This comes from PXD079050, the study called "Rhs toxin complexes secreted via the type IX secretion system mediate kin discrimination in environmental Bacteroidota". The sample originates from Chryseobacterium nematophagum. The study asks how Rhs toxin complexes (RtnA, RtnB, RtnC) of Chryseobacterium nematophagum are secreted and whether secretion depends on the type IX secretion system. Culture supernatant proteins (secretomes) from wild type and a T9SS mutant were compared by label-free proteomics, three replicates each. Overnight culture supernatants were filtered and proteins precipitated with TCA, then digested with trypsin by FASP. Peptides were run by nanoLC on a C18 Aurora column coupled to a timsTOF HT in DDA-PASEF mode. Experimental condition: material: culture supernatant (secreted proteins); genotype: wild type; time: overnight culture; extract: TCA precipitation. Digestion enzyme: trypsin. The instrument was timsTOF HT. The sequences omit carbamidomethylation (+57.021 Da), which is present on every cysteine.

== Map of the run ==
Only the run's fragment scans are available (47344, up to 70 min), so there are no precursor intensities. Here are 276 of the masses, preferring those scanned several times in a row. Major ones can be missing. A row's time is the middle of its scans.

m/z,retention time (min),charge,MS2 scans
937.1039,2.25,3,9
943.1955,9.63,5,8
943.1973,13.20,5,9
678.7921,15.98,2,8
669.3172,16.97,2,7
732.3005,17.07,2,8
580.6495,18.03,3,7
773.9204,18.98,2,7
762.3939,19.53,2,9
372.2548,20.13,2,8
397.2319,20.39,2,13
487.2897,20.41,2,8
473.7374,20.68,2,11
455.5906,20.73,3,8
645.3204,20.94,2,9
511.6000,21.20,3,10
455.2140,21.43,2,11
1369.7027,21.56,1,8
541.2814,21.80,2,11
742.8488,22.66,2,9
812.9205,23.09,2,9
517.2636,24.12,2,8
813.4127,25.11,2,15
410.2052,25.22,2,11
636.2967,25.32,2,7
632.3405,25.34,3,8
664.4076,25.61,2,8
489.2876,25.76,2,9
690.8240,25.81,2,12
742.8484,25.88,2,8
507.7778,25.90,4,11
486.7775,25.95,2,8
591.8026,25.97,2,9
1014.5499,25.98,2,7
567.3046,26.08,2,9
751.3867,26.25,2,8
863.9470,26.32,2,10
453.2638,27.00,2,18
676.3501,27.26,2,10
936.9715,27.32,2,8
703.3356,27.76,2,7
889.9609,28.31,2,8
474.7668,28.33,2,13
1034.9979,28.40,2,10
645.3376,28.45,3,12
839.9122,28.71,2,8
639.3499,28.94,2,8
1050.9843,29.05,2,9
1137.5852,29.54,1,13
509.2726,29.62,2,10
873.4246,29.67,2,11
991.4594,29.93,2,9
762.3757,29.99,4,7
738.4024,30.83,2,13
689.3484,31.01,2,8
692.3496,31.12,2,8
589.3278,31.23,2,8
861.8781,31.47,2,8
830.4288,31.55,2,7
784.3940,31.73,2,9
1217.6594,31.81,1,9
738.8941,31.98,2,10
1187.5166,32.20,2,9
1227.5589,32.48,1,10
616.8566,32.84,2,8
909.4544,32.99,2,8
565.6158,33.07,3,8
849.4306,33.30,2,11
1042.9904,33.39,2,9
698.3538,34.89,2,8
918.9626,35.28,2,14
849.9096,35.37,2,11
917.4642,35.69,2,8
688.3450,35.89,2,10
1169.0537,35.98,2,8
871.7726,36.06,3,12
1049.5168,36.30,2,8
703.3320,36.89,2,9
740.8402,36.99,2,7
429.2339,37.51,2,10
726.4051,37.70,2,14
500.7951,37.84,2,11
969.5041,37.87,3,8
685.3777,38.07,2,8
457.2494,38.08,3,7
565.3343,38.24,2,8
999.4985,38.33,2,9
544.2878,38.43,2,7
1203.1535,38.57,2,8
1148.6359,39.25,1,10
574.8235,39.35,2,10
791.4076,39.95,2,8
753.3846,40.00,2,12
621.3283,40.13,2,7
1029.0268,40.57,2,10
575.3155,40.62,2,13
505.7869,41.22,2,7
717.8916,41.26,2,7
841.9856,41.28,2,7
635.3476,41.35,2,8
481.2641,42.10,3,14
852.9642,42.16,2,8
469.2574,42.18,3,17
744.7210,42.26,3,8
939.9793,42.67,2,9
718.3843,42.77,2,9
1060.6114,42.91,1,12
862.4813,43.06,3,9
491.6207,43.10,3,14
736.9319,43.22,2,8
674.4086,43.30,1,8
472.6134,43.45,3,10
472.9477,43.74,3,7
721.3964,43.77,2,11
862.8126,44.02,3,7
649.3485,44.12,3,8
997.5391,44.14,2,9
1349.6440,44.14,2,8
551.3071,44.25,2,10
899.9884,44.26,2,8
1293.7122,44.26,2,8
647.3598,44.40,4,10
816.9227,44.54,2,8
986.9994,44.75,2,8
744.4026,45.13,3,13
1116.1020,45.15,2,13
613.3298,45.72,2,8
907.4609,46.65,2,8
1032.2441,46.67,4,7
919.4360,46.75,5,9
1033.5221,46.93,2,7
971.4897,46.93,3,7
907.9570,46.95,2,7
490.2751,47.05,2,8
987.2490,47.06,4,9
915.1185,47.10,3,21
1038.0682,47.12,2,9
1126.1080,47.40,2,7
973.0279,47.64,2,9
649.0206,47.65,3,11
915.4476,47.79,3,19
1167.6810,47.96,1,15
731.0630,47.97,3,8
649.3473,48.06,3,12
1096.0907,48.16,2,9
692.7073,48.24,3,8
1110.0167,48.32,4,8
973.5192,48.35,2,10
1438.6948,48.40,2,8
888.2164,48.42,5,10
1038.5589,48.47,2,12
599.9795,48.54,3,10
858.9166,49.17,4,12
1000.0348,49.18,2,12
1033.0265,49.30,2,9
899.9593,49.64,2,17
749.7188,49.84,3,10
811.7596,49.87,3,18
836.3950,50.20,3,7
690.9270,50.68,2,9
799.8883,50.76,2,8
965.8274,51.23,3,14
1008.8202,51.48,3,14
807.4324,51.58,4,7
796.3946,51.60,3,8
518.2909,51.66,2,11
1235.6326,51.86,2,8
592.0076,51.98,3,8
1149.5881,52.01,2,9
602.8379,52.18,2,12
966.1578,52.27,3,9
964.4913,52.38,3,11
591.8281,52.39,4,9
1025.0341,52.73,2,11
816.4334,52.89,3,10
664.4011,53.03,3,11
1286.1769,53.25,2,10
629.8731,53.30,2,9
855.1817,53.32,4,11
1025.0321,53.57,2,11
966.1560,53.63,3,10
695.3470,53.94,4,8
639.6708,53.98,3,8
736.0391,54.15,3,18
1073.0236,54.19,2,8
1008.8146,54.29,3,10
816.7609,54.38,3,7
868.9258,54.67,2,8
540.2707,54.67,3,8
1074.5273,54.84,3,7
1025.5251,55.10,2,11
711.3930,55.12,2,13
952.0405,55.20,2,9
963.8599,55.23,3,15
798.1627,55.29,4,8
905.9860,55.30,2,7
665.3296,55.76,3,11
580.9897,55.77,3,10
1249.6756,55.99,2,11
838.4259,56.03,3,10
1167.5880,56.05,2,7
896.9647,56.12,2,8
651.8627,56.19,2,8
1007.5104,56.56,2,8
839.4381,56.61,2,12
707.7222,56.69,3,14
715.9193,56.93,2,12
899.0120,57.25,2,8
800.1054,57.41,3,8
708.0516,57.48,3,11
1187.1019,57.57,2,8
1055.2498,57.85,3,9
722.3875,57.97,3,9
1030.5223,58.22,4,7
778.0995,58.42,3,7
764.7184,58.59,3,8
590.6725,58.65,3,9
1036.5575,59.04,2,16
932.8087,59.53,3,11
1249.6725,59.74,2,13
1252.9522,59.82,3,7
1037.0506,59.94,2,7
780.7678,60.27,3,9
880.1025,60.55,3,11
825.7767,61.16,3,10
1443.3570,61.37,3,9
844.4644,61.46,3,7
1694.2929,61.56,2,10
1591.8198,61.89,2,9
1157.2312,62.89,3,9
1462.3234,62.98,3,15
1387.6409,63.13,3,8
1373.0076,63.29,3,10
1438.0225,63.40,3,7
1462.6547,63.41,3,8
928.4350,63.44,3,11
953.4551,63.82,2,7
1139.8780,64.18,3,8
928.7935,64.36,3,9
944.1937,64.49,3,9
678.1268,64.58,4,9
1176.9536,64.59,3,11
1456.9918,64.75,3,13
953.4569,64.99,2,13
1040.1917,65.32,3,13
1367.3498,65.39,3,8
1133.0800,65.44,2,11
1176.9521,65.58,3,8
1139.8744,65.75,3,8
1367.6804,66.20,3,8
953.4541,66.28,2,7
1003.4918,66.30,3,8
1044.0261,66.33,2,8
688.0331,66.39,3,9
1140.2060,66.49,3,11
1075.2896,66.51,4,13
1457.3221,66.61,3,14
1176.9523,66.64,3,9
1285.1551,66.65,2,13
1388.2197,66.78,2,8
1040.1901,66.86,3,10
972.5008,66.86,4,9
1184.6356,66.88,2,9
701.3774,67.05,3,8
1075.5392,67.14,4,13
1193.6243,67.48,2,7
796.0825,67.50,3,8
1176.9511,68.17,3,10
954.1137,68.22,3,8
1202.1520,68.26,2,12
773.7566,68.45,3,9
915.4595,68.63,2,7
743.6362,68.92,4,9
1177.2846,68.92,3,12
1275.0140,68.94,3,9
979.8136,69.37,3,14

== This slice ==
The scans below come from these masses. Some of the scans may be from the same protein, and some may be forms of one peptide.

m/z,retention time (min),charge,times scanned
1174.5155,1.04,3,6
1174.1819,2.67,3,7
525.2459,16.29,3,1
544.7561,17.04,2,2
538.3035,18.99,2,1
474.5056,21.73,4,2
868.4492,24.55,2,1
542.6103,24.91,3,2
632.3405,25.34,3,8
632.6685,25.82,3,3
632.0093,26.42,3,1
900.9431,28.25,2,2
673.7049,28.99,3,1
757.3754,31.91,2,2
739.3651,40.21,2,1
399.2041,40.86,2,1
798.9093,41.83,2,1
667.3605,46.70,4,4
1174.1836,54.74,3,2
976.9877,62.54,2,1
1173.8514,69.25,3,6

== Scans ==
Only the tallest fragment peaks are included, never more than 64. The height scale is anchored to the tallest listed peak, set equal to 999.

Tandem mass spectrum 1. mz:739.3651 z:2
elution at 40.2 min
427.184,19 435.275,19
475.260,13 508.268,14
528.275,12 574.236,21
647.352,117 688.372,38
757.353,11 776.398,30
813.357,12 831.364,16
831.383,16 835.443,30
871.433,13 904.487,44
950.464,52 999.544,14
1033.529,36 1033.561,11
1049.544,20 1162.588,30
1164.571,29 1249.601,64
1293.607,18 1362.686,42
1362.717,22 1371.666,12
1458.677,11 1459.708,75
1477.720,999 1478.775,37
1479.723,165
Peak labels:
ion	m/z
y4	475.260
y6	688.372
y7	835.443
y8	950.464
y9	1049.544
y10	1164.571
y11	1293.607
b5	528.275
precursor	1477.720
Putative peptide: ALEDVDFNVVNSR [fairly confident, 90%]
Protein: Alpha/beta fold hydrolase (D1632_07800, A0A3M7L9U5)

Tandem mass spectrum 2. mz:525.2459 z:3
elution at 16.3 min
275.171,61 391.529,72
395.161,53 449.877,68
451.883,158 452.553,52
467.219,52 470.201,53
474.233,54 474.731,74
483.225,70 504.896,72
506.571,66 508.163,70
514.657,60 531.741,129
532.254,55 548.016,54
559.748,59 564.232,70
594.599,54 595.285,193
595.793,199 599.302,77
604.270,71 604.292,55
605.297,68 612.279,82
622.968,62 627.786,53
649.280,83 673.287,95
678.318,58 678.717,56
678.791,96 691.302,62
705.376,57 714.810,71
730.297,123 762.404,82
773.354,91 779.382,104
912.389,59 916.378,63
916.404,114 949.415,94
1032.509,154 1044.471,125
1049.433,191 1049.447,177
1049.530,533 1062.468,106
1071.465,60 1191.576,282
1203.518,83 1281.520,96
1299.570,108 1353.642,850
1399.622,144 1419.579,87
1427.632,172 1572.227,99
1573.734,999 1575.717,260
Peak labels:
ion	m/z
y3	275.171
y9^2	474.233
y10	1062.468
y10^2	531.741
y11^2	595.793
y12	1353.642
y12^3	451.883
b11	1299.570
b12^2	678.791
b13	1427.632
y10-18	1044.471
a13	1399.622
precursor	1573.734
Putative peptide: GYYKDTGERNDGAK [confident, 99%]
Protein: DUF3575 domain-containing protein (D1631_06960, A0A3M7TF29)

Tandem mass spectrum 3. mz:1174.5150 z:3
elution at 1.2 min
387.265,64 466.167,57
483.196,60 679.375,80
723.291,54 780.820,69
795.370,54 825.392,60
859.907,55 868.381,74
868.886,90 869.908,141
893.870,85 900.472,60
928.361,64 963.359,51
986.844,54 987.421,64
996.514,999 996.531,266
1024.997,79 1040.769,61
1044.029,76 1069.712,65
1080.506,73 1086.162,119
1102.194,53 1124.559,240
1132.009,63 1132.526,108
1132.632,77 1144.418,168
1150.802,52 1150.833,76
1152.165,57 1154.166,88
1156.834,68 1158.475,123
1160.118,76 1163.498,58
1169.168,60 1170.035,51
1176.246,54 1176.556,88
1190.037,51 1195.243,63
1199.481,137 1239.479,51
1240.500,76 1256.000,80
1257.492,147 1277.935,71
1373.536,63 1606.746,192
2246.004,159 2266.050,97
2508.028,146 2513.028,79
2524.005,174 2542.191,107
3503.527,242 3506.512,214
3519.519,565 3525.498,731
Peak labels:
ion	m/z
y3	387.265
y5	679.375
y8	996.514
y9	1124.559
y13	1606.746
y19^2	1132.526
b9	1144.418
b10	1257.492
y13-17^2	795.370
y19-18	2246.004
b8-18	963.359
b10-18	1239.479
b10-17	1240.500
b21-17	2508.028
Putative peptide: ESFSNDWDYIDNGQ[Deamidated]IEGFDYQPGYEYVLR picked at isotope +1 [leaning, 65%]; ESFSNDWDYIDN[Deamidated]GQ[Deamidated]IEGFDYQPGYEYVLR [doubtful, 25%]
Protein: DUF4377 domain-containing protein (D1632_13640, A0A3M7LC77)

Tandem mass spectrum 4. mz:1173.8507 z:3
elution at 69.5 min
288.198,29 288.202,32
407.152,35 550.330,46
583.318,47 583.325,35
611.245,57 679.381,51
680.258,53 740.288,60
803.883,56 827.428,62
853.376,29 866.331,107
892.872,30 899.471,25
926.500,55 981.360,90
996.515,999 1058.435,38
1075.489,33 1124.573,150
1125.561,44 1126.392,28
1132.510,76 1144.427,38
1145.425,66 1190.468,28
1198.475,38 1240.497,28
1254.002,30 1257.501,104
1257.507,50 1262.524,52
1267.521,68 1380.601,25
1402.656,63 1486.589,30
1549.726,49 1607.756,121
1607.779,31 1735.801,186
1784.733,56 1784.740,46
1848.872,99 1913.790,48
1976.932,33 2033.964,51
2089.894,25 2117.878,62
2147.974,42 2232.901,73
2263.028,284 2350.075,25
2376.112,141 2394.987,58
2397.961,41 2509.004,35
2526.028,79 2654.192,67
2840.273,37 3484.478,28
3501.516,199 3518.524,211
Peak labels:
ion	m/z
y2	288.202
y4	550.330
y5	679.381
y7	899.471
y8	996.515
y9	1124.573
y11	1402.656
y12	1549.726
y13^2	803.883
y14	1735.801
y15	1848.872
y16	1976.932
y17	2033.964
y18	2147.974
y19	2263.028
y20	2376.112
y22	2654.192
y23	2840.273
b6	680.258
b7	866.331
b8	981.360
b9	1144.427
b10	1257.507
b12	1486.589
b15	1784.740
b16	1913.790
b18	2117.878
b19	2232.901
b9-18	1126.392
b10-17	1240.497
Putative peptide: ESFSNDWDYIDNGQIEGFDYQPGYEYVLR [confident, 99%]
Protein: DUF4377 domain-containing protein (D1632_13640, A0A3M7LC77)

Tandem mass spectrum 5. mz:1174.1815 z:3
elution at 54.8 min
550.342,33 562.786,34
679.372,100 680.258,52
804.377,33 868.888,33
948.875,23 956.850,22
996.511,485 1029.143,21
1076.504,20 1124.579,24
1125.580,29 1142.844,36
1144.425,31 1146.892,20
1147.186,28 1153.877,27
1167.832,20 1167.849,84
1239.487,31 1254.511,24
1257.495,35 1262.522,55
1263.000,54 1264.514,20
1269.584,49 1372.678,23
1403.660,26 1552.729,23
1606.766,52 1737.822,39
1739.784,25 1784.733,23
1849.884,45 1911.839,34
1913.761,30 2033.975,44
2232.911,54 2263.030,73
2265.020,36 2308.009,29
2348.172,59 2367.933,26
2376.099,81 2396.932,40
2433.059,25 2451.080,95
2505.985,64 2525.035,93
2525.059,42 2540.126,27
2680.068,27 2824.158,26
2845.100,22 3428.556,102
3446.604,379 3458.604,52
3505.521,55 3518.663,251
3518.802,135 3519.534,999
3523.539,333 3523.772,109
Peak labels:
ion	m/z
y4	550.342
y5	679.372
y8	996.511
y9	1124.579
y9^2	562.786
y13	1606.766
y17	2033.975
y19	2263.030
y20	2376.099
b6	680.258
b9	1144.425
b10	1257.495
b15	1784.733
b16	1913.761
b19	2232.911
b10-18	1239.487
b21-18	2505.985
b24-17	2824.158
precursor-18^3	1167.849
precursor	3519.534
y9 iso1	1125.580
Putative peptide: ESFSNDWDYIDNGQIEGFDYQPGYEYVLR picked at isotope +1 [fairly confident, 90%]
Protein: DUF4377 domain-containing protein (D1632_13640, A0A3M7LC77)

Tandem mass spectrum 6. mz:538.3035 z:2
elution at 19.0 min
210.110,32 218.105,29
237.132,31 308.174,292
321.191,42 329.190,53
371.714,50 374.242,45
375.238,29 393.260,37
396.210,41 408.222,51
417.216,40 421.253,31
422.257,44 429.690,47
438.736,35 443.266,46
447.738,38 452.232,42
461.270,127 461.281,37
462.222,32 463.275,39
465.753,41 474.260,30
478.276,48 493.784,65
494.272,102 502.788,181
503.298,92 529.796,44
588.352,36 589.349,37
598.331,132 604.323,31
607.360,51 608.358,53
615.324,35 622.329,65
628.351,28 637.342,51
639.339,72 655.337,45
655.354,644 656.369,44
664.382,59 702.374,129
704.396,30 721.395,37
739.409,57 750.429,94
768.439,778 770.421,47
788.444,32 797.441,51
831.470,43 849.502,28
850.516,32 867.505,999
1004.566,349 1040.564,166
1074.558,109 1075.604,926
Peak labels:
ion	m/z
y4	374.242
y5	461.270
y6	598.331
y7	655.354
y8	768.439
y9	867.505
y10	1004.566
y10^2	502.788
b3	308.174
b4	421.253
b5	478.276
b6	615.324
b7	702.374
b8^2	408.222
y5-18	443.266
y7-18	637.342
y8-18	750.429
y9-18	849.502
y10-18^2	493.784
y10-17^2	494.272
b8-18	797.441
a4	393.260
precursor-17^2	529.796
precursor	1075.604
Putative peptide: AHVLGHSLGGK [confident, 99%]
Protein: Alpha/beta fold hydrolase (D1632_07800, A0A3M7L9U5)

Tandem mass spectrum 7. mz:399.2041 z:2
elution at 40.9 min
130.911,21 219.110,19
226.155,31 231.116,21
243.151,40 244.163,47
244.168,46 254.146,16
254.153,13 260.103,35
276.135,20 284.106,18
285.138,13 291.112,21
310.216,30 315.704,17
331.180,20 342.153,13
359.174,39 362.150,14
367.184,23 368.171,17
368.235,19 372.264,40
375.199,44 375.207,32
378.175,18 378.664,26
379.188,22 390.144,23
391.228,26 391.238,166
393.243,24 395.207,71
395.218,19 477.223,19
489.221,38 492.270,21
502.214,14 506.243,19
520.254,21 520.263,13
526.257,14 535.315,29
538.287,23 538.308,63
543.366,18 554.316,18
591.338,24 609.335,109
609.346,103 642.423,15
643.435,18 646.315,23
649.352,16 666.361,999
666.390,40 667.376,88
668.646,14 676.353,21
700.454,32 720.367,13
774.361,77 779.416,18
Peak labels:
ion	m/z
y2	244.168
y3	391.238
y4	538.308
y5	609.335
y6	666.361
b3	260.103
y2-18	226.155
internal GAF	276.135
Putative peptide: MGAFFPK [confident, 99%]
Protein: DUF4377 domain-containing protein (D1632_13640, A0A3M7LC77)

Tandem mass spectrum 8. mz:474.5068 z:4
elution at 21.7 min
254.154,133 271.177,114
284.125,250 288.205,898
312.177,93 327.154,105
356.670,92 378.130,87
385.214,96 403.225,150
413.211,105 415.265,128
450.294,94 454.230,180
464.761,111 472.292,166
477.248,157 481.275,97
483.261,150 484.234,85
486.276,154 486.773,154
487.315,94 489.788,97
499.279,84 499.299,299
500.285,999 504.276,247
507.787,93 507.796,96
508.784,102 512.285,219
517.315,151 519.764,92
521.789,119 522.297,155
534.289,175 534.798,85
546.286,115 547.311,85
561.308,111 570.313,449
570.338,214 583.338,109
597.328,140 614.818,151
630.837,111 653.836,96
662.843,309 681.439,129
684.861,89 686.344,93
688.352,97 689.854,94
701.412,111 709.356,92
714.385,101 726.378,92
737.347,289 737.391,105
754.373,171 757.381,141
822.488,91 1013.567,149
Peak labels:
ion	m/z
y2	288.205
y3	403.225
y6	686.344
y7	757.381
b4	500.285
b12^2	662.843
y2-17	271.177
y9-18^2	454.230
y14-17^2	754.373
b4-17	483.261
b8-17^2	477.248
b9-18^2	512.285
b10-17^2	561.308
b12-18^2	653.836
b13-17^2	689.854
internal PAD	284.125
Putative peptide: IRTEKVENAPADAPN[Deamidated]IR [leaning, 80%]
Protein: DUF4377 domain-containing protein (D1632_13640, A0A3M7LC77), if the peptide is right

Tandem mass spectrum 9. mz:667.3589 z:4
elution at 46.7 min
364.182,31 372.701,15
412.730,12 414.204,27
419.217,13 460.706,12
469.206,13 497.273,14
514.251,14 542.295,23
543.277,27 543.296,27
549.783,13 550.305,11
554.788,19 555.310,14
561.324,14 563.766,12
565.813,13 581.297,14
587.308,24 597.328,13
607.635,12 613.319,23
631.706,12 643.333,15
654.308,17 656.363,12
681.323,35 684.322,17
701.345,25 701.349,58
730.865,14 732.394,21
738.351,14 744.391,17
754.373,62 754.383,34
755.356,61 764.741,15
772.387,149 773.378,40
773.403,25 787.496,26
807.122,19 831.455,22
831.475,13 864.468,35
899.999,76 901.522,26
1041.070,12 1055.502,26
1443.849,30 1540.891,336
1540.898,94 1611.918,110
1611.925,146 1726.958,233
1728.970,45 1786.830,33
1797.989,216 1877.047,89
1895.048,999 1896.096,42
Peak labels:
ion	m/z
y5	561.324
y7	787.496
y12	1443.849
y13	1540.891
y14	1611.925
y15	1726.958
y16	1797.989
y17	1895.048
b5	587.308
b6	701.345
b7	772.387
b10	1055.502
b11^2	563.766
y17-18	1877.047
b6-17	684.322
b7-18	754.373
b7-17	755.356
a7	744.391
Putative peptide: TEKVENAPADAPNIRCILLEVVSK [fairly confident, 90%]
Protein: DUF4377 domain-containing protein (D1632_13640, A0A3M7LC77)

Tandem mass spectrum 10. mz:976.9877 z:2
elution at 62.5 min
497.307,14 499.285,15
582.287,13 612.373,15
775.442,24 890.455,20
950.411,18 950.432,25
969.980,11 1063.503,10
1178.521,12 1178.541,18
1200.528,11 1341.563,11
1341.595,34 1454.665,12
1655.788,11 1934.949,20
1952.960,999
Peak labels:
ion	m/z
y7	950.411
y8	1063.503
y9	1178.521
y10	1341.595
y11	1454.665
b5	499.285
b6	612.373
b7	775.442
b8	890.455
precursor	1952.960
Putative peptide: KAADLLYDLGCYFTFR [fairly confident, 90%]
Protein: Phospholipase (D1632_14370, A0A3M7LBD1)

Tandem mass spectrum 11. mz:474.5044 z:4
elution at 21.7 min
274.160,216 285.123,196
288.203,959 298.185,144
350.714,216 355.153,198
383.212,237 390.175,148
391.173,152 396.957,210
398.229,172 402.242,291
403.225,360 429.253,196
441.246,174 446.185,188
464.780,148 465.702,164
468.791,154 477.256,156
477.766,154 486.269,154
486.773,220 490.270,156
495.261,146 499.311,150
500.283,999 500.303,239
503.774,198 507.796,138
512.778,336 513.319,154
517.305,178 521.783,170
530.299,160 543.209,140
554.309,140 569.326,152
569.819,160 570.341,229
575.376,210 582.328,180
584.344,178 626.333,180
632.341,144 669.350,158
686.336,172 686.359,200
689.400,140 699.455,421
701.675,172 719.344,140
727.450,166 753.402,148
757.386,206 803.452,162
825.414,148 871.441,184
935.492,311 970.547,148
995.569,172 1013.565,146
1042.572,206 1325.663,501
Peak labels:
ion	m/z
y2	288.203
y3	403.225
y6	686.336
y7	757.386
b4	500.283
b6	727.450
b8	970.547
b10^2	569.819
b8-17^2	477.256
b9-17^2	512.778
a6	699.455
precursor^3	632.341
Putative peptide: IRTEKVENAPADAPN[Deamidated]IR [leaning, 65%]
Protein: DUF4377 domain-containing protein (D1632_13640, A0A3M7LC77), if the peptide is right

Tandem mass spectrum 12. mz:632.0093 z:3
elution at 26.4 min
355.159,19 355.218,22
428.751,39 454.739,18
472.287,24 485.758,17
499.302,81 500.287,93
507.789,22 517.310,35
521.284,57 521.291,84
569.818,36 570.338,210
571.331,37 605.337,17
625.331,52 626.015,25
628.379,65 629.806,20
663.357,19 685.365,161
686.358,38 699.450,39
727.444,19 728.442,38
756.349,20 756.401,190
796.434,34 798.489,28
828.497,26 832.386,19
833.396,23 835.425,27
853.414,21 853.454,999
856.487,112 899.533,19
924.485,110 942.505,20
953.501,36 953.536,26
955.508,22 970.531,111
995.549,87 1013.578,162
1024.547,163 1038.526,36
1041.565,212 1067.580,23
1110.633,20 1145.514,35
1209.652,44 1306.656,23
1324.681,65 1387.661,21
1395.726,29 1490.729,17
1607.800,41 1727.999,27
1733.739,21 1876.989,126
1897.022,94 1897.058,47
Peak labels:
ion	m/z
y4	499.302
y5	570.338
y6	685.365
y7	756.401
y8	853.454
y9	924.485
y10	1038.526
b4	500.287
b5	628.379
b6	727.444
b7	856.487
b7^2	428.751
b8	970.531
b9	1041.565
b9^2	521.291
b10^2	569.818
b11	1209.652
b11^2	605.337
b12	1324.681
b13	1395.726
y15-17	1607.800
b6-18^2	355.218
b8-17	953.501
b9-17	1024.547
b12-18	1306.656
a4	472.287
a6	699.450
a7	828.497
a9	1013.578
precursor-18^3	626.015
internal APAD	355.159
Putative peptide: IRTEKVENAPADAPNIR [confident, 99%]
Protein: DUF4377 domain-containing protein (D1632_13640, A0A3M7LC77)

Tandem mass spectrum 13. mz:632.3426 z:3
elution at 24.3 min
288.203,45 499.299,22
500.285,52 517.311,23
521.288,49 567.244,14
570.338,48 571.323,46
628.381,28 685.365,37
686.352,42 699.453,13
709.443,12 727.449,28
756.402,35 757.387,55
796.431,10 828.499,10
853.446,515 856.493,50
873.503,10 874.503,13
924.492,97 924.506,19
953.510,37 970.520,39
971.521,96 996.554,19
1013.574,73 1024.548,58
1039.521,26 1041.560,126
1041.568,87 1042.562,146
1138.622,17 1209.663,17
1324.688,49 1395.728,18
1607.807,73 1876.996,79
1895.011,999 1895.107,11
Peak labels:
ion	m/z
y2	288.203
y4	499.299
y5	570.338
y6	685.365
y7	756.402
y8	853.446
y9	924.492
b4	500.285
b5	628.381
b6	727.449
b7	856.493
b9	1041.568
b9^2	521.288
b10	1138.622
b11	1209.663
b12	1324.688
b13	1395.728
y15-17	1607.807
b6-18	709.443
b8-17	953.510
b9-17	1024.548
a6	699.453
a7	828.499
a9	1013.574
b9 iso1	1042.562
Putative peptide: IRTEKVENAPADAPNIR picked at isotope +1 [fairly confident, 90%]
Protein: DUF4377 domain-containing protein (D1632_13640, A0A3M7LC77)

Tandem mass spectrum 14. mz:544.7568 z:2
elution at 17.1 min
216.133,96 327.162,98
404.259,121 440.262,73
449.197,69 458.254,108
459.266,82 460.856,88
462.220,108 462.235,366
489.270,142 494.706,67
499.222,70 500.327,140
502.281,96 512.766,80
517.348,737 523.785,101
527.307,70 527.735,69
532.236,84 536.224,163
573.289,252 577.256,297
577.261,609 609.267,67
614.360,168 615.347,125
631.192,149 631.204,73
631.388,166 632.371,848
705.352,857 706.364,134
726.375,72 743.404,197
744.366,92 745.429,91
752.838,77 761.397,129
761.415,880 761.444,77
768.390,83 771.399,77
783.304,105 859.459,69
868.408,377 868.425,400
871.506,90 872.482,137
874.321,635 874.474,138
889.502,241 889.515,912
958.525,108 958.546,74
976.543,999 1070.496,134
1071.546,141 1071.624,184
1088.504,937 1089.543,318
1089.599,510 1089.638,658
Peak labels:
ion	m/z
y4	462.235
y5	577.256
y6	705.352
y7	868.408
b5-18	609.267
precursor	1088.504
Putative peptide: GYYKDTGER [fairly confident, 90%]
Protein: DUF3575 domain-containing protein (D1631_06960, A0A3M7TF29)

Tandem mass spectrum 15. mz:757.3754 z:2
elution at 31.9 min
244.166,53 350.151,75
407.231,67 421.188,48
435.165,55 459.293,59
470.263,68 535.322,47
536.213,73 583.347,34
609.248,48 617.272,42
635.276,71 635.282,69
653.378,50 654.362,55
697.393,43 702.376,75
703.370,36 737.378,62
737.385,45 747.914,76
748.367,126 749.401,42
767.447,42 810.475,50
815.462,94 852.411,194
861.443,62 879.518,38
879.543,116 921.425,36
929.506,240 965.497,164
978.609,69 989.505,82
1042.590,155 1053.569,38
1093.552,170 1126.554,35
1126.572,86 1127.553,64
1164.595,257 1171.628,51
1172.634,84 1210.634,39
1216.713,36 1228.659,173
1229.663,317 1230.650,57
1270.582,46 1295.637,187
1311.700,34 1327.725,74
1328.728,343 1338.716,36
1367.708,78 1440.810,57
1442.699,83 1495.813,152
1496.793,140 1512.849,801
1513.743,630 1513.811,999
Peak labels:
ion	m/z
y2	244.166
y3	407.231
y4	535.322
y6	737.385
y7	852.411
y8	965.497
y9	1093.552
y10	1164.595
y11	1295.637
y12	1442.699
b3	350.151
b4	421.188
b11	1270.582
precursor-18^2	748.367
precursor	1513.743
Putative peptide: AFMAQLDSDKYPK [confident, 99%]
Protein: LysM peptidoglycan-binding domain-containing protein (D1632_07325, A0A3M7LBL0)
Looks chimeric with: ALVGELNINESKPK [z=2] - y4 459.293, b5 470.263, b6 583.347, b7 697.393, y6 702.376, b8 810.475, y7 815.462, y8 929.506, y9 1042.590, y10 1171.628, y11 1228.659, y12 1327.725, y13 1440.810

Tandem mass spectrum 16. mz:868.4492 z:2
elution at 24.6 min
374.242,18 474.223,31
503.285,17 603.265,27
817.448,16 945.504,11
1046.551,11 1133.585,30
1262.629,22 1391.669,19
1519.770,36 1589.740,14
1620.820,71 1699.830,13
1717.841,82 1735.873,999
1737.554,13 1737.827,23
Peak labels: -
Putative peptide: none found

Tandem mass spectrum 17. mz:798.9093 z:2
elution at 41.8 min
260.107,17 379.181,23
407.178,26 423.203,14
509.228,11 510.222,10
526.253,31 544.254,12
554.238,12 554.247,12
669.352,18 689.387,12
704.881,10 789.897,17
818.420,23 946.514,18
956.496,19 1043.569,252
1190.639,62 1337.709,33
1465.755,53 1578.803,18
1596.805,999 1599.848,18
Against scan 7, this peptide measures about 799.41 Da heavier. Recurring here: that scan's b3. Moved by the same mass: scan 7's y2 to 1043.569 (y8 here), y3 to 1190.639 (y9 here), y4 to 1337.709 (y10 here), y6 to 1465.755 (y12 here).
Peak labels:
ion	m/z
y5	689.387
y6	818.420
y7	946.514
y8	1043.569
y9	1190.639
y10	1337.709
y10^2	669.352
y11^2	704.881
y12	1465.755
b3	260.107
b4	407.178
b5	554.247
a4	379.181
a5	526.253
precursor-18^2	789.897
precursor	1596.805
internal GAFF	423.203
Putative peptide: MGAFFPKECLQIR [confident, 99%]
Protein: DUF4377 domain-containing protein (D1632_13640, A0A3M7LC77)

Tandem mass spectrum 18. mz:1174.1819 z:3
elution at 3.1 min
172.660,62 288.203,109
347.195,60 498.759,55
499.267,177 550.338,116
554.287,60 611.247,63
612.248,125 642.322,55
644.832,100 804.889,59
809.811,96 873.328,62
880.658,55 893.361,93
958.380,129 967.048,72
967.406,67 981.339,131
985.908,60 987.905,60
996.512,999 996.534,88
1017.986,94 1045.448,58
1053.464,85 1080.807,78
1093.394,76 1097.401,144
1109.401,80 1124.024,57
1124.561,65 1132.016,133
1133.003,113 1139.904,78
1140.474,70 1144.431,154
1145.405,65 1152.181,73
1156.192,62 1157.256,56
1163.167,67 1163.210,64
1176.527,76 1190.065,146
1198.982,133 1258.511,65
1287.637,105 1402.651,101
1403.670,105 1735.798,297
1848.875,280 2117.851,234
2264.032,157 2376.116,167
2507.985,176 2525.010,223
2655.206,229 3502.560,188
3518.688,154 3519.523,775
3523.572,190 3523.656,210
Peak labels:
ion	m/z
y2	288.203
y4	550.338
y8	996.512
y8^2	498.759
y9	1124.561
y10	1287.637
y11	1402.651
y14	1735.798
y15	1848.875
y19^2	1132.016
y20	2376.116
b9	1145.405
b21	2525.010
b21-17	2507.985
Putative peptide: ESFSN[Deamidated]DWDYIDNGQIEGFDYQPGYEYVLR [tentative, 40%]; ESFSNDWDYIDNGQIEGFDYQPGYEYVLR picked at isotope +1 [doubtful, 30%]; ESFSNDWDYIDN[Deamidated]GQIEGFDYQPGYEYVLR [doubtful, 15%]
Protein: DUF4377 domain-containing protein (D1632_13640, A0A3M7LC77), if the peptide is right

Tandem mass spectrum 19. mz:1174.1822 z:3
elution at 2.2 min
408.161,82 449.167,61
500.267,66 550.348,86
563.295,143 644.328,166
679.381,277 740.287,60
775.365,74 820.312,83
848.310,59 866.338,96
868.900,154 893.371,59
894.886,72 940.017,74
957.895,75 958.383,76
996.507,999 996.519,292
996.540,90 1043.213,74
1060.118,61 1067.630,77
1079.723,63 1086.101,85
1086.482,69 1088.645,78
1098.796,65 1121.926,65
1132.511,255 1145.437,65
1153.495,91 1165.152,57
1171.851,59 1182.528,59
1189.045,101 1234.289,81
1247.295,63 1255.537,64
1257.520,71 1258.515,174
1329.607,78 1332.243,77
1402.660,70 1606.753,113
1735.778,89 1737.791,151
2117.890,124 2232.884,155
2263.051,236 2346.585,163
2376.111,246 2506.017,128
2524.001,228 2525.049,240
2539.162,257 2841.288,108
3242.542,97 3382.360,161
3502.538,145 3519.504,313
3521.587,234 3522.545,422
Relative to scan 4, this peptide measures about 0.99 Da heavier. Shared peaks include scan 4's b7, b10, y5, y8, y11 and y14. Shifted by that mass: that scan's y23 to 2841.288.
Peak labels:
ion	m/z
y5	679.381
y8	996.519
y10^2	644.328
y11	1402.660
y12^2	775.365
y13	1606.753
y14	1735.778
y19^2	1132.511
y20^2	1189.045
y23	2841.288
b7	866.338
b10	1257.520
b21	2525.049
b7-18	848.310
internal EGFD	449.167
Putative peptide: ESFSNDWDYIDN[Deamidated]GQIEGFDYQPGYEYVLR [leaning, 70%]; ESFSNDWDYIDNGQ[Deamidated]IEGFDYQPGYEYVLR [doubtful, 15%]
The doubt is over which residue is modified.
Protein: DUF4377 domain-containing protein (D1632_13640, A0A3M7LC77), if the peptide is right

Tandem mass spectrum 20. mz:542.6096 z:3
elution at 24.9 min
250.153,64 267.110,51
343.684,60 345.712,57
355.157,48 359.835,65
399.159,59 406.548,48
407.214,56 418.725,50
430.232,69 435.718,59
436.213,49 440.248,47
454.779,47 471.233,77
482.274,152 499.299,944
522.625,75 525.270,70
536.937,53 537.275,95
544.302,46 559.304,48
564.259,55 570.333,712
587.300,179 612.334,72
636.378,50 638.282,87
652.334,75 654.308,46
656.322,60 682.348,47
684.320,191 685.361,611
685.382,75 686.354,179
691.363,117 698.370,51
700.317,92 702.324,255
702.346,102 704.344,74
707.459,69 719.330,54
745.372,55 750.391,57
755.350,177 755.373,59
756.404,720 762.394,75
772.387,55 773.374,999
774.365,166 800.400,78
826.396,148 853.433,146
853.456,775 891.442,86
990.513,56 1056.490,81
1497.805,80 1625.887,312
Relative to scan 12, this peptide measures about 268.20 Da lighter. The peaks in common include scan 12's y4, y5, y6, y7 and y8. Moved by the same mass, divided by the ion's charge: that scan's b8 to 702.324 (b6 here), b9 to 773.374 (b7 here), b10^2 to 435.718 (b8^2 here), b11^2 to 471.233 (b9^2 here), b12 to 1056.490 (b10 here).
Peak labels:
ion	m/z
y4	499.299
y4^2	250.153
y5	570.333
y6	685.361
y7	756.404
y8	853.456
y13^2	698.370
b5	587.300
b6	702.324
b7	773.374
b8^2	435.718
b9^2	471.233
b10	1056.490
b11^2	564.259
y4-17	482.274
y8-17^2	418.725
b4-18	440.248
b6-18	684.320
b7-18	755.350
a7	745.372
precursor-17^3	536.937
precursor-17^3 iso1	537.275
Putative peptide: TEKVEN[Deamidated]APADAPNIR [confident, 99%]
Protein: DUF4377 domain-containing protein (D1632_13640, A0A3M7LC77)

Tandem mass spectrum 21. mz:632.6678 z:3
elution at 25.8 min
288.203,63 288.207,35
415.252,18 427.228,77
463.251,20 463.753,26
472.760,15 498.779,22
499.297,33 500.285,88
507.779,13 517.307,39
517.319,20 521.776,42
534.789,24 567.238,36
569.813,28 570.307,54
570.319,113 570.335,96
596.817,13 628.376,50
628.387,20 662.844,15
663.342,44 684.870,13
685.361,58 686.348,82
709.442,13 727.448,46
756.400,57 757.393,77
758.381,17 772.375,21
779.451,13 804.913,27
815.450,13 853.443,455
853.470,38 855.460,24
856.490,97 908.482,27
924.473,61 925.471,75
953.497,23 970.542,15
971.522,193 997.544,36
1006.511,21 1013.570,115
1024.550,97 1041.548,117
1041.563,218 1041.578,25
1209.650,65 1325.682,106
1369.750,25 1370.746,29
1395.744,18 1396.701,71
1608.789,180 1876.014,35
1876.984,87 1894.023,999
Peak labels:
ion	m/z
y2	288.203
y4	499.297
y5	570.335
y6	685.361
y7	756.400
y8	853.443
y8^2	427.228
y9	924.473
y13	1395.744
b4	500.285
b5	628.376
b6	727.448
b7	856.490
b8	971.522
b9^2	521.776
b10^2	570.307
b12	1325.682
b12^2	663.342
b13	1396.701
y15-17	1608.789
b6-18	709.442
b8-18	953.497
b9-18	1024.550
b11-18^2	596.817
y9 iso1	925.471
Putative peptide: IRTEKVEN[Deamidated]APADAPNIR picked at isotope +1 [fairly confident, 90%]
Protein: DUF4377 domain-containing protein (D1632_13640, A0A3M7LC77)

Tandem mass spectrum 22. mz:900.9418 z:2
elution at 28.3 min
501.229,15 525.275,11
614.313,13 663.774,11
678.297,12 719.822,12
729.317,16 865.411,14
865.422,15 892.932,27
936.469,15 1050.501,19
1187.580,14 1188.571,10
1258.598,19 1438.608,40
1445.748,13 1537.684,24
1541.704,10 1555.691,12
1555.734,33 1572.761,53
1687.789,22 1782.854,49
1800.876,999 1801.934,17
Peak labels:
ion	m/z
y8	936.469
y9	1050.501
y10	1187.580
y11	1258.598
y14	1572.761
y15	1687.789
b6	614.313
b8	865.422
b12^2	678.297
b14	1555.691
y14-17	1555.734
b5-18	525.275
b13-18	1438.608
b13-18^2	719.822
b14-18	1537.684
precursor	1800.876
Putative peptide: IDQSVAHNGCCLTVVK [confident, 99%]
Protein: Riboflavin synthase (D1631_17785, A0A3M7TJ86)

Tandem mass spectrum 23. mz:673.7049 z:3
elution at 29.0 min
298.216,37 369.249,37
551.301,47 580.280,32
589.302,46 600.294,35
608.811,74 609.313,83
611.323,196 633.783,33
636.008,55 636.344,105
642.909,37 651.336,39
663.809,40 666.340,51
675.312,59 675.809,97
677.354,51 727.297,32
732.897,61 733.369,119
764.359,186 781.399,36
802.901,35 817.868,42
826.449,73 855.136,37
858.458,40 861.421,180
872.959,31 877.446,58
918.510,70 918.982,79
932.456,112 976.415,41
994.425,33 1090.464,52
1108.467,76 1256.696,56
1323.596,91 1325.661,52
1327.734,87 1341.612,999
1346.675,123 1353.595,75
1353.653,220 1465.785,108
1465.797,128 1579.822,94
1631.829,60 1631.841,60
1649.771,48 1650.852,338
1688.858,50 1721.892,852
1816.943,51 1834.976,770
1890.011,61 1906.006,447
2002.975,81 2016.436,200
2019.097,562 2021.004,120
Peak labels:
ion	m/z
y10	1256.696
y11	1327.734
y12^2	732.897
y13	1579.822
y14	1650.852
y15	1721.892
y16	1834.976
y17	1906.006
y17^3	636.008
b3	298.216
b4	369.249
b16^2	872.959
y13-18^2	781.399
y16-18	1816.943
precursor	2019.097
y17^3 iso1	636.344
Putative peptide: IAIAADHAGYEYKEIVKK [confident, 99%]
Protein: Ribose 5-phosphate isomerase B (rpiB, A0A3M7LGT3)

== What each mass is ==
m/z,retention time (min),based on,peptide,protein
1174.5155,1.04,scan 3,ESFSNDWDYIDNGQ[Deamidated]IEGFDYQPGYEYVLR picked at isotope +1 (modification uncertain),DUF4377 domain-containing protein (A0A3M7LC77)
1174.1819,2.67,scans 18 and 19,ESFSNDWDYIDN[Deamidated]GQIEGFDYQPGYEYVLR (uncertain),"DUF4377 domain-containing protein (A0A3M7LC77), if the peptide is right"
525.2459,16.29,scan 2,GYYKDTGERNDGAK,DUF3575 domain-containing protein (A0A3M7TF29)
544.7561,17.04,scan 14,GYYKDTGER,DUF3575 domain-containing protein (A0A3M7TF29)
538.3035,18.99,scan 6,AHVLGHSLGGK,Alpha/beta fold hydrolase (A0A3M7L9U5)
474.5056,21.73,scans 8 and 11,IRTEKVENAPADAPN[Deamidated]IR (uncertain),"DUF4377 domain-containing protein (A0A3M7LC77), if the peptide is right"
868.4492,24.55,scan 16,no label,-
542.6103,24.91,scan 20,TEKVEN[Deamidated]APADAPNIR,DUF4377 domain-containing protein (A0A3M7LC77)
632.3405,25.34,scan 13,IRTEKVENAPADAPNIR picked at isotope +1,DUF4377 domain-containing protein (A0A3M7LC77)
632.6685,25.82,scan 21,IRTEKVEN[Deamidated]APADAPNIR picked at isotope +1,DUF4377 domain-containing protein (A0A3M7LC77)
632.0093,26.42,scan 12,IRTEKVENAPADAPNIR,DUF4377 domain-containing protein (A0A3M7LC77)
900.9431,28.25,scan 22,IDQSVAHNGCCLTVVK,Riboflavin synthase (A0A3M7TJ86)
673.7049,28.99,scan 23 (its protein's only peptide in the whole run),IAIAADHAGYEYKEIVKK,rpiB (rests on one peptide)
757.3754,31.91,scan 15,AFMAQLDSDKYPK,LysM peptidoglycan-binding domain-containing protein (A0A3M7LBL0)
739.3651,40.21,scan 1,ALEDVDFNVVNSR,Alpha/beta fold hydrolase (A0A3M7L9U5)
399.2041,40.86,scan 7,MGAFFPK,DUF4377 domain-containing protein (A0A3M7LC77)
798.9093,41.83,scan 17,MGAFFPKECLQIR,DUF4377 domain-containing protein (A0A3M7LC77)
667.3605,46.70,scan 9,TEKVENAPADAPNIRCILLEVVSK,DUF4377 domain-containing protein (A0A3M7LC77)
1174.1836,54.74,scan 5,ESFSNDWDYIDNGQIEGFDYQPGYEYVLR picked at isotope +1,DUF4377 domain-containing protein (A0A3M7LC77)
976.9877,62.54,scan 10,KAADLLYDLGCYFTFR,Phospholipase (A0A3M7LBD1)
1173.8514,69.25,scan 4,ESFSNDWDYIDNGQIEGFDYQPGYEYVLR,DUF4377 domain-containing protein (A0A3M7LC77)

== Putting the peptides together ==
- Scans 1 and 6: 2 peptides of Alpha/beta fold hydrolase (D1632_07800, A0A3M7L9U5). These scans cover residues 82-92 and 128-140 of its 260 residues.
- Scans 2 and 14: 2 peptides of DUF3575 domain-containing protein (D1631_06960, A0A3M7TF29). These scans cover residues 173-186 of its 208 residues.
- Scans 3, 4, 5, 7, 9, 12, 13, 17, 20 and 21: 6 peptides of DUF4377 domain-containing protein (D1632_13640, A0A3M7LC77). These scans cover residues 1-68 of its 71 residues. Scans 8, 11, 18 and 19 may belong here too.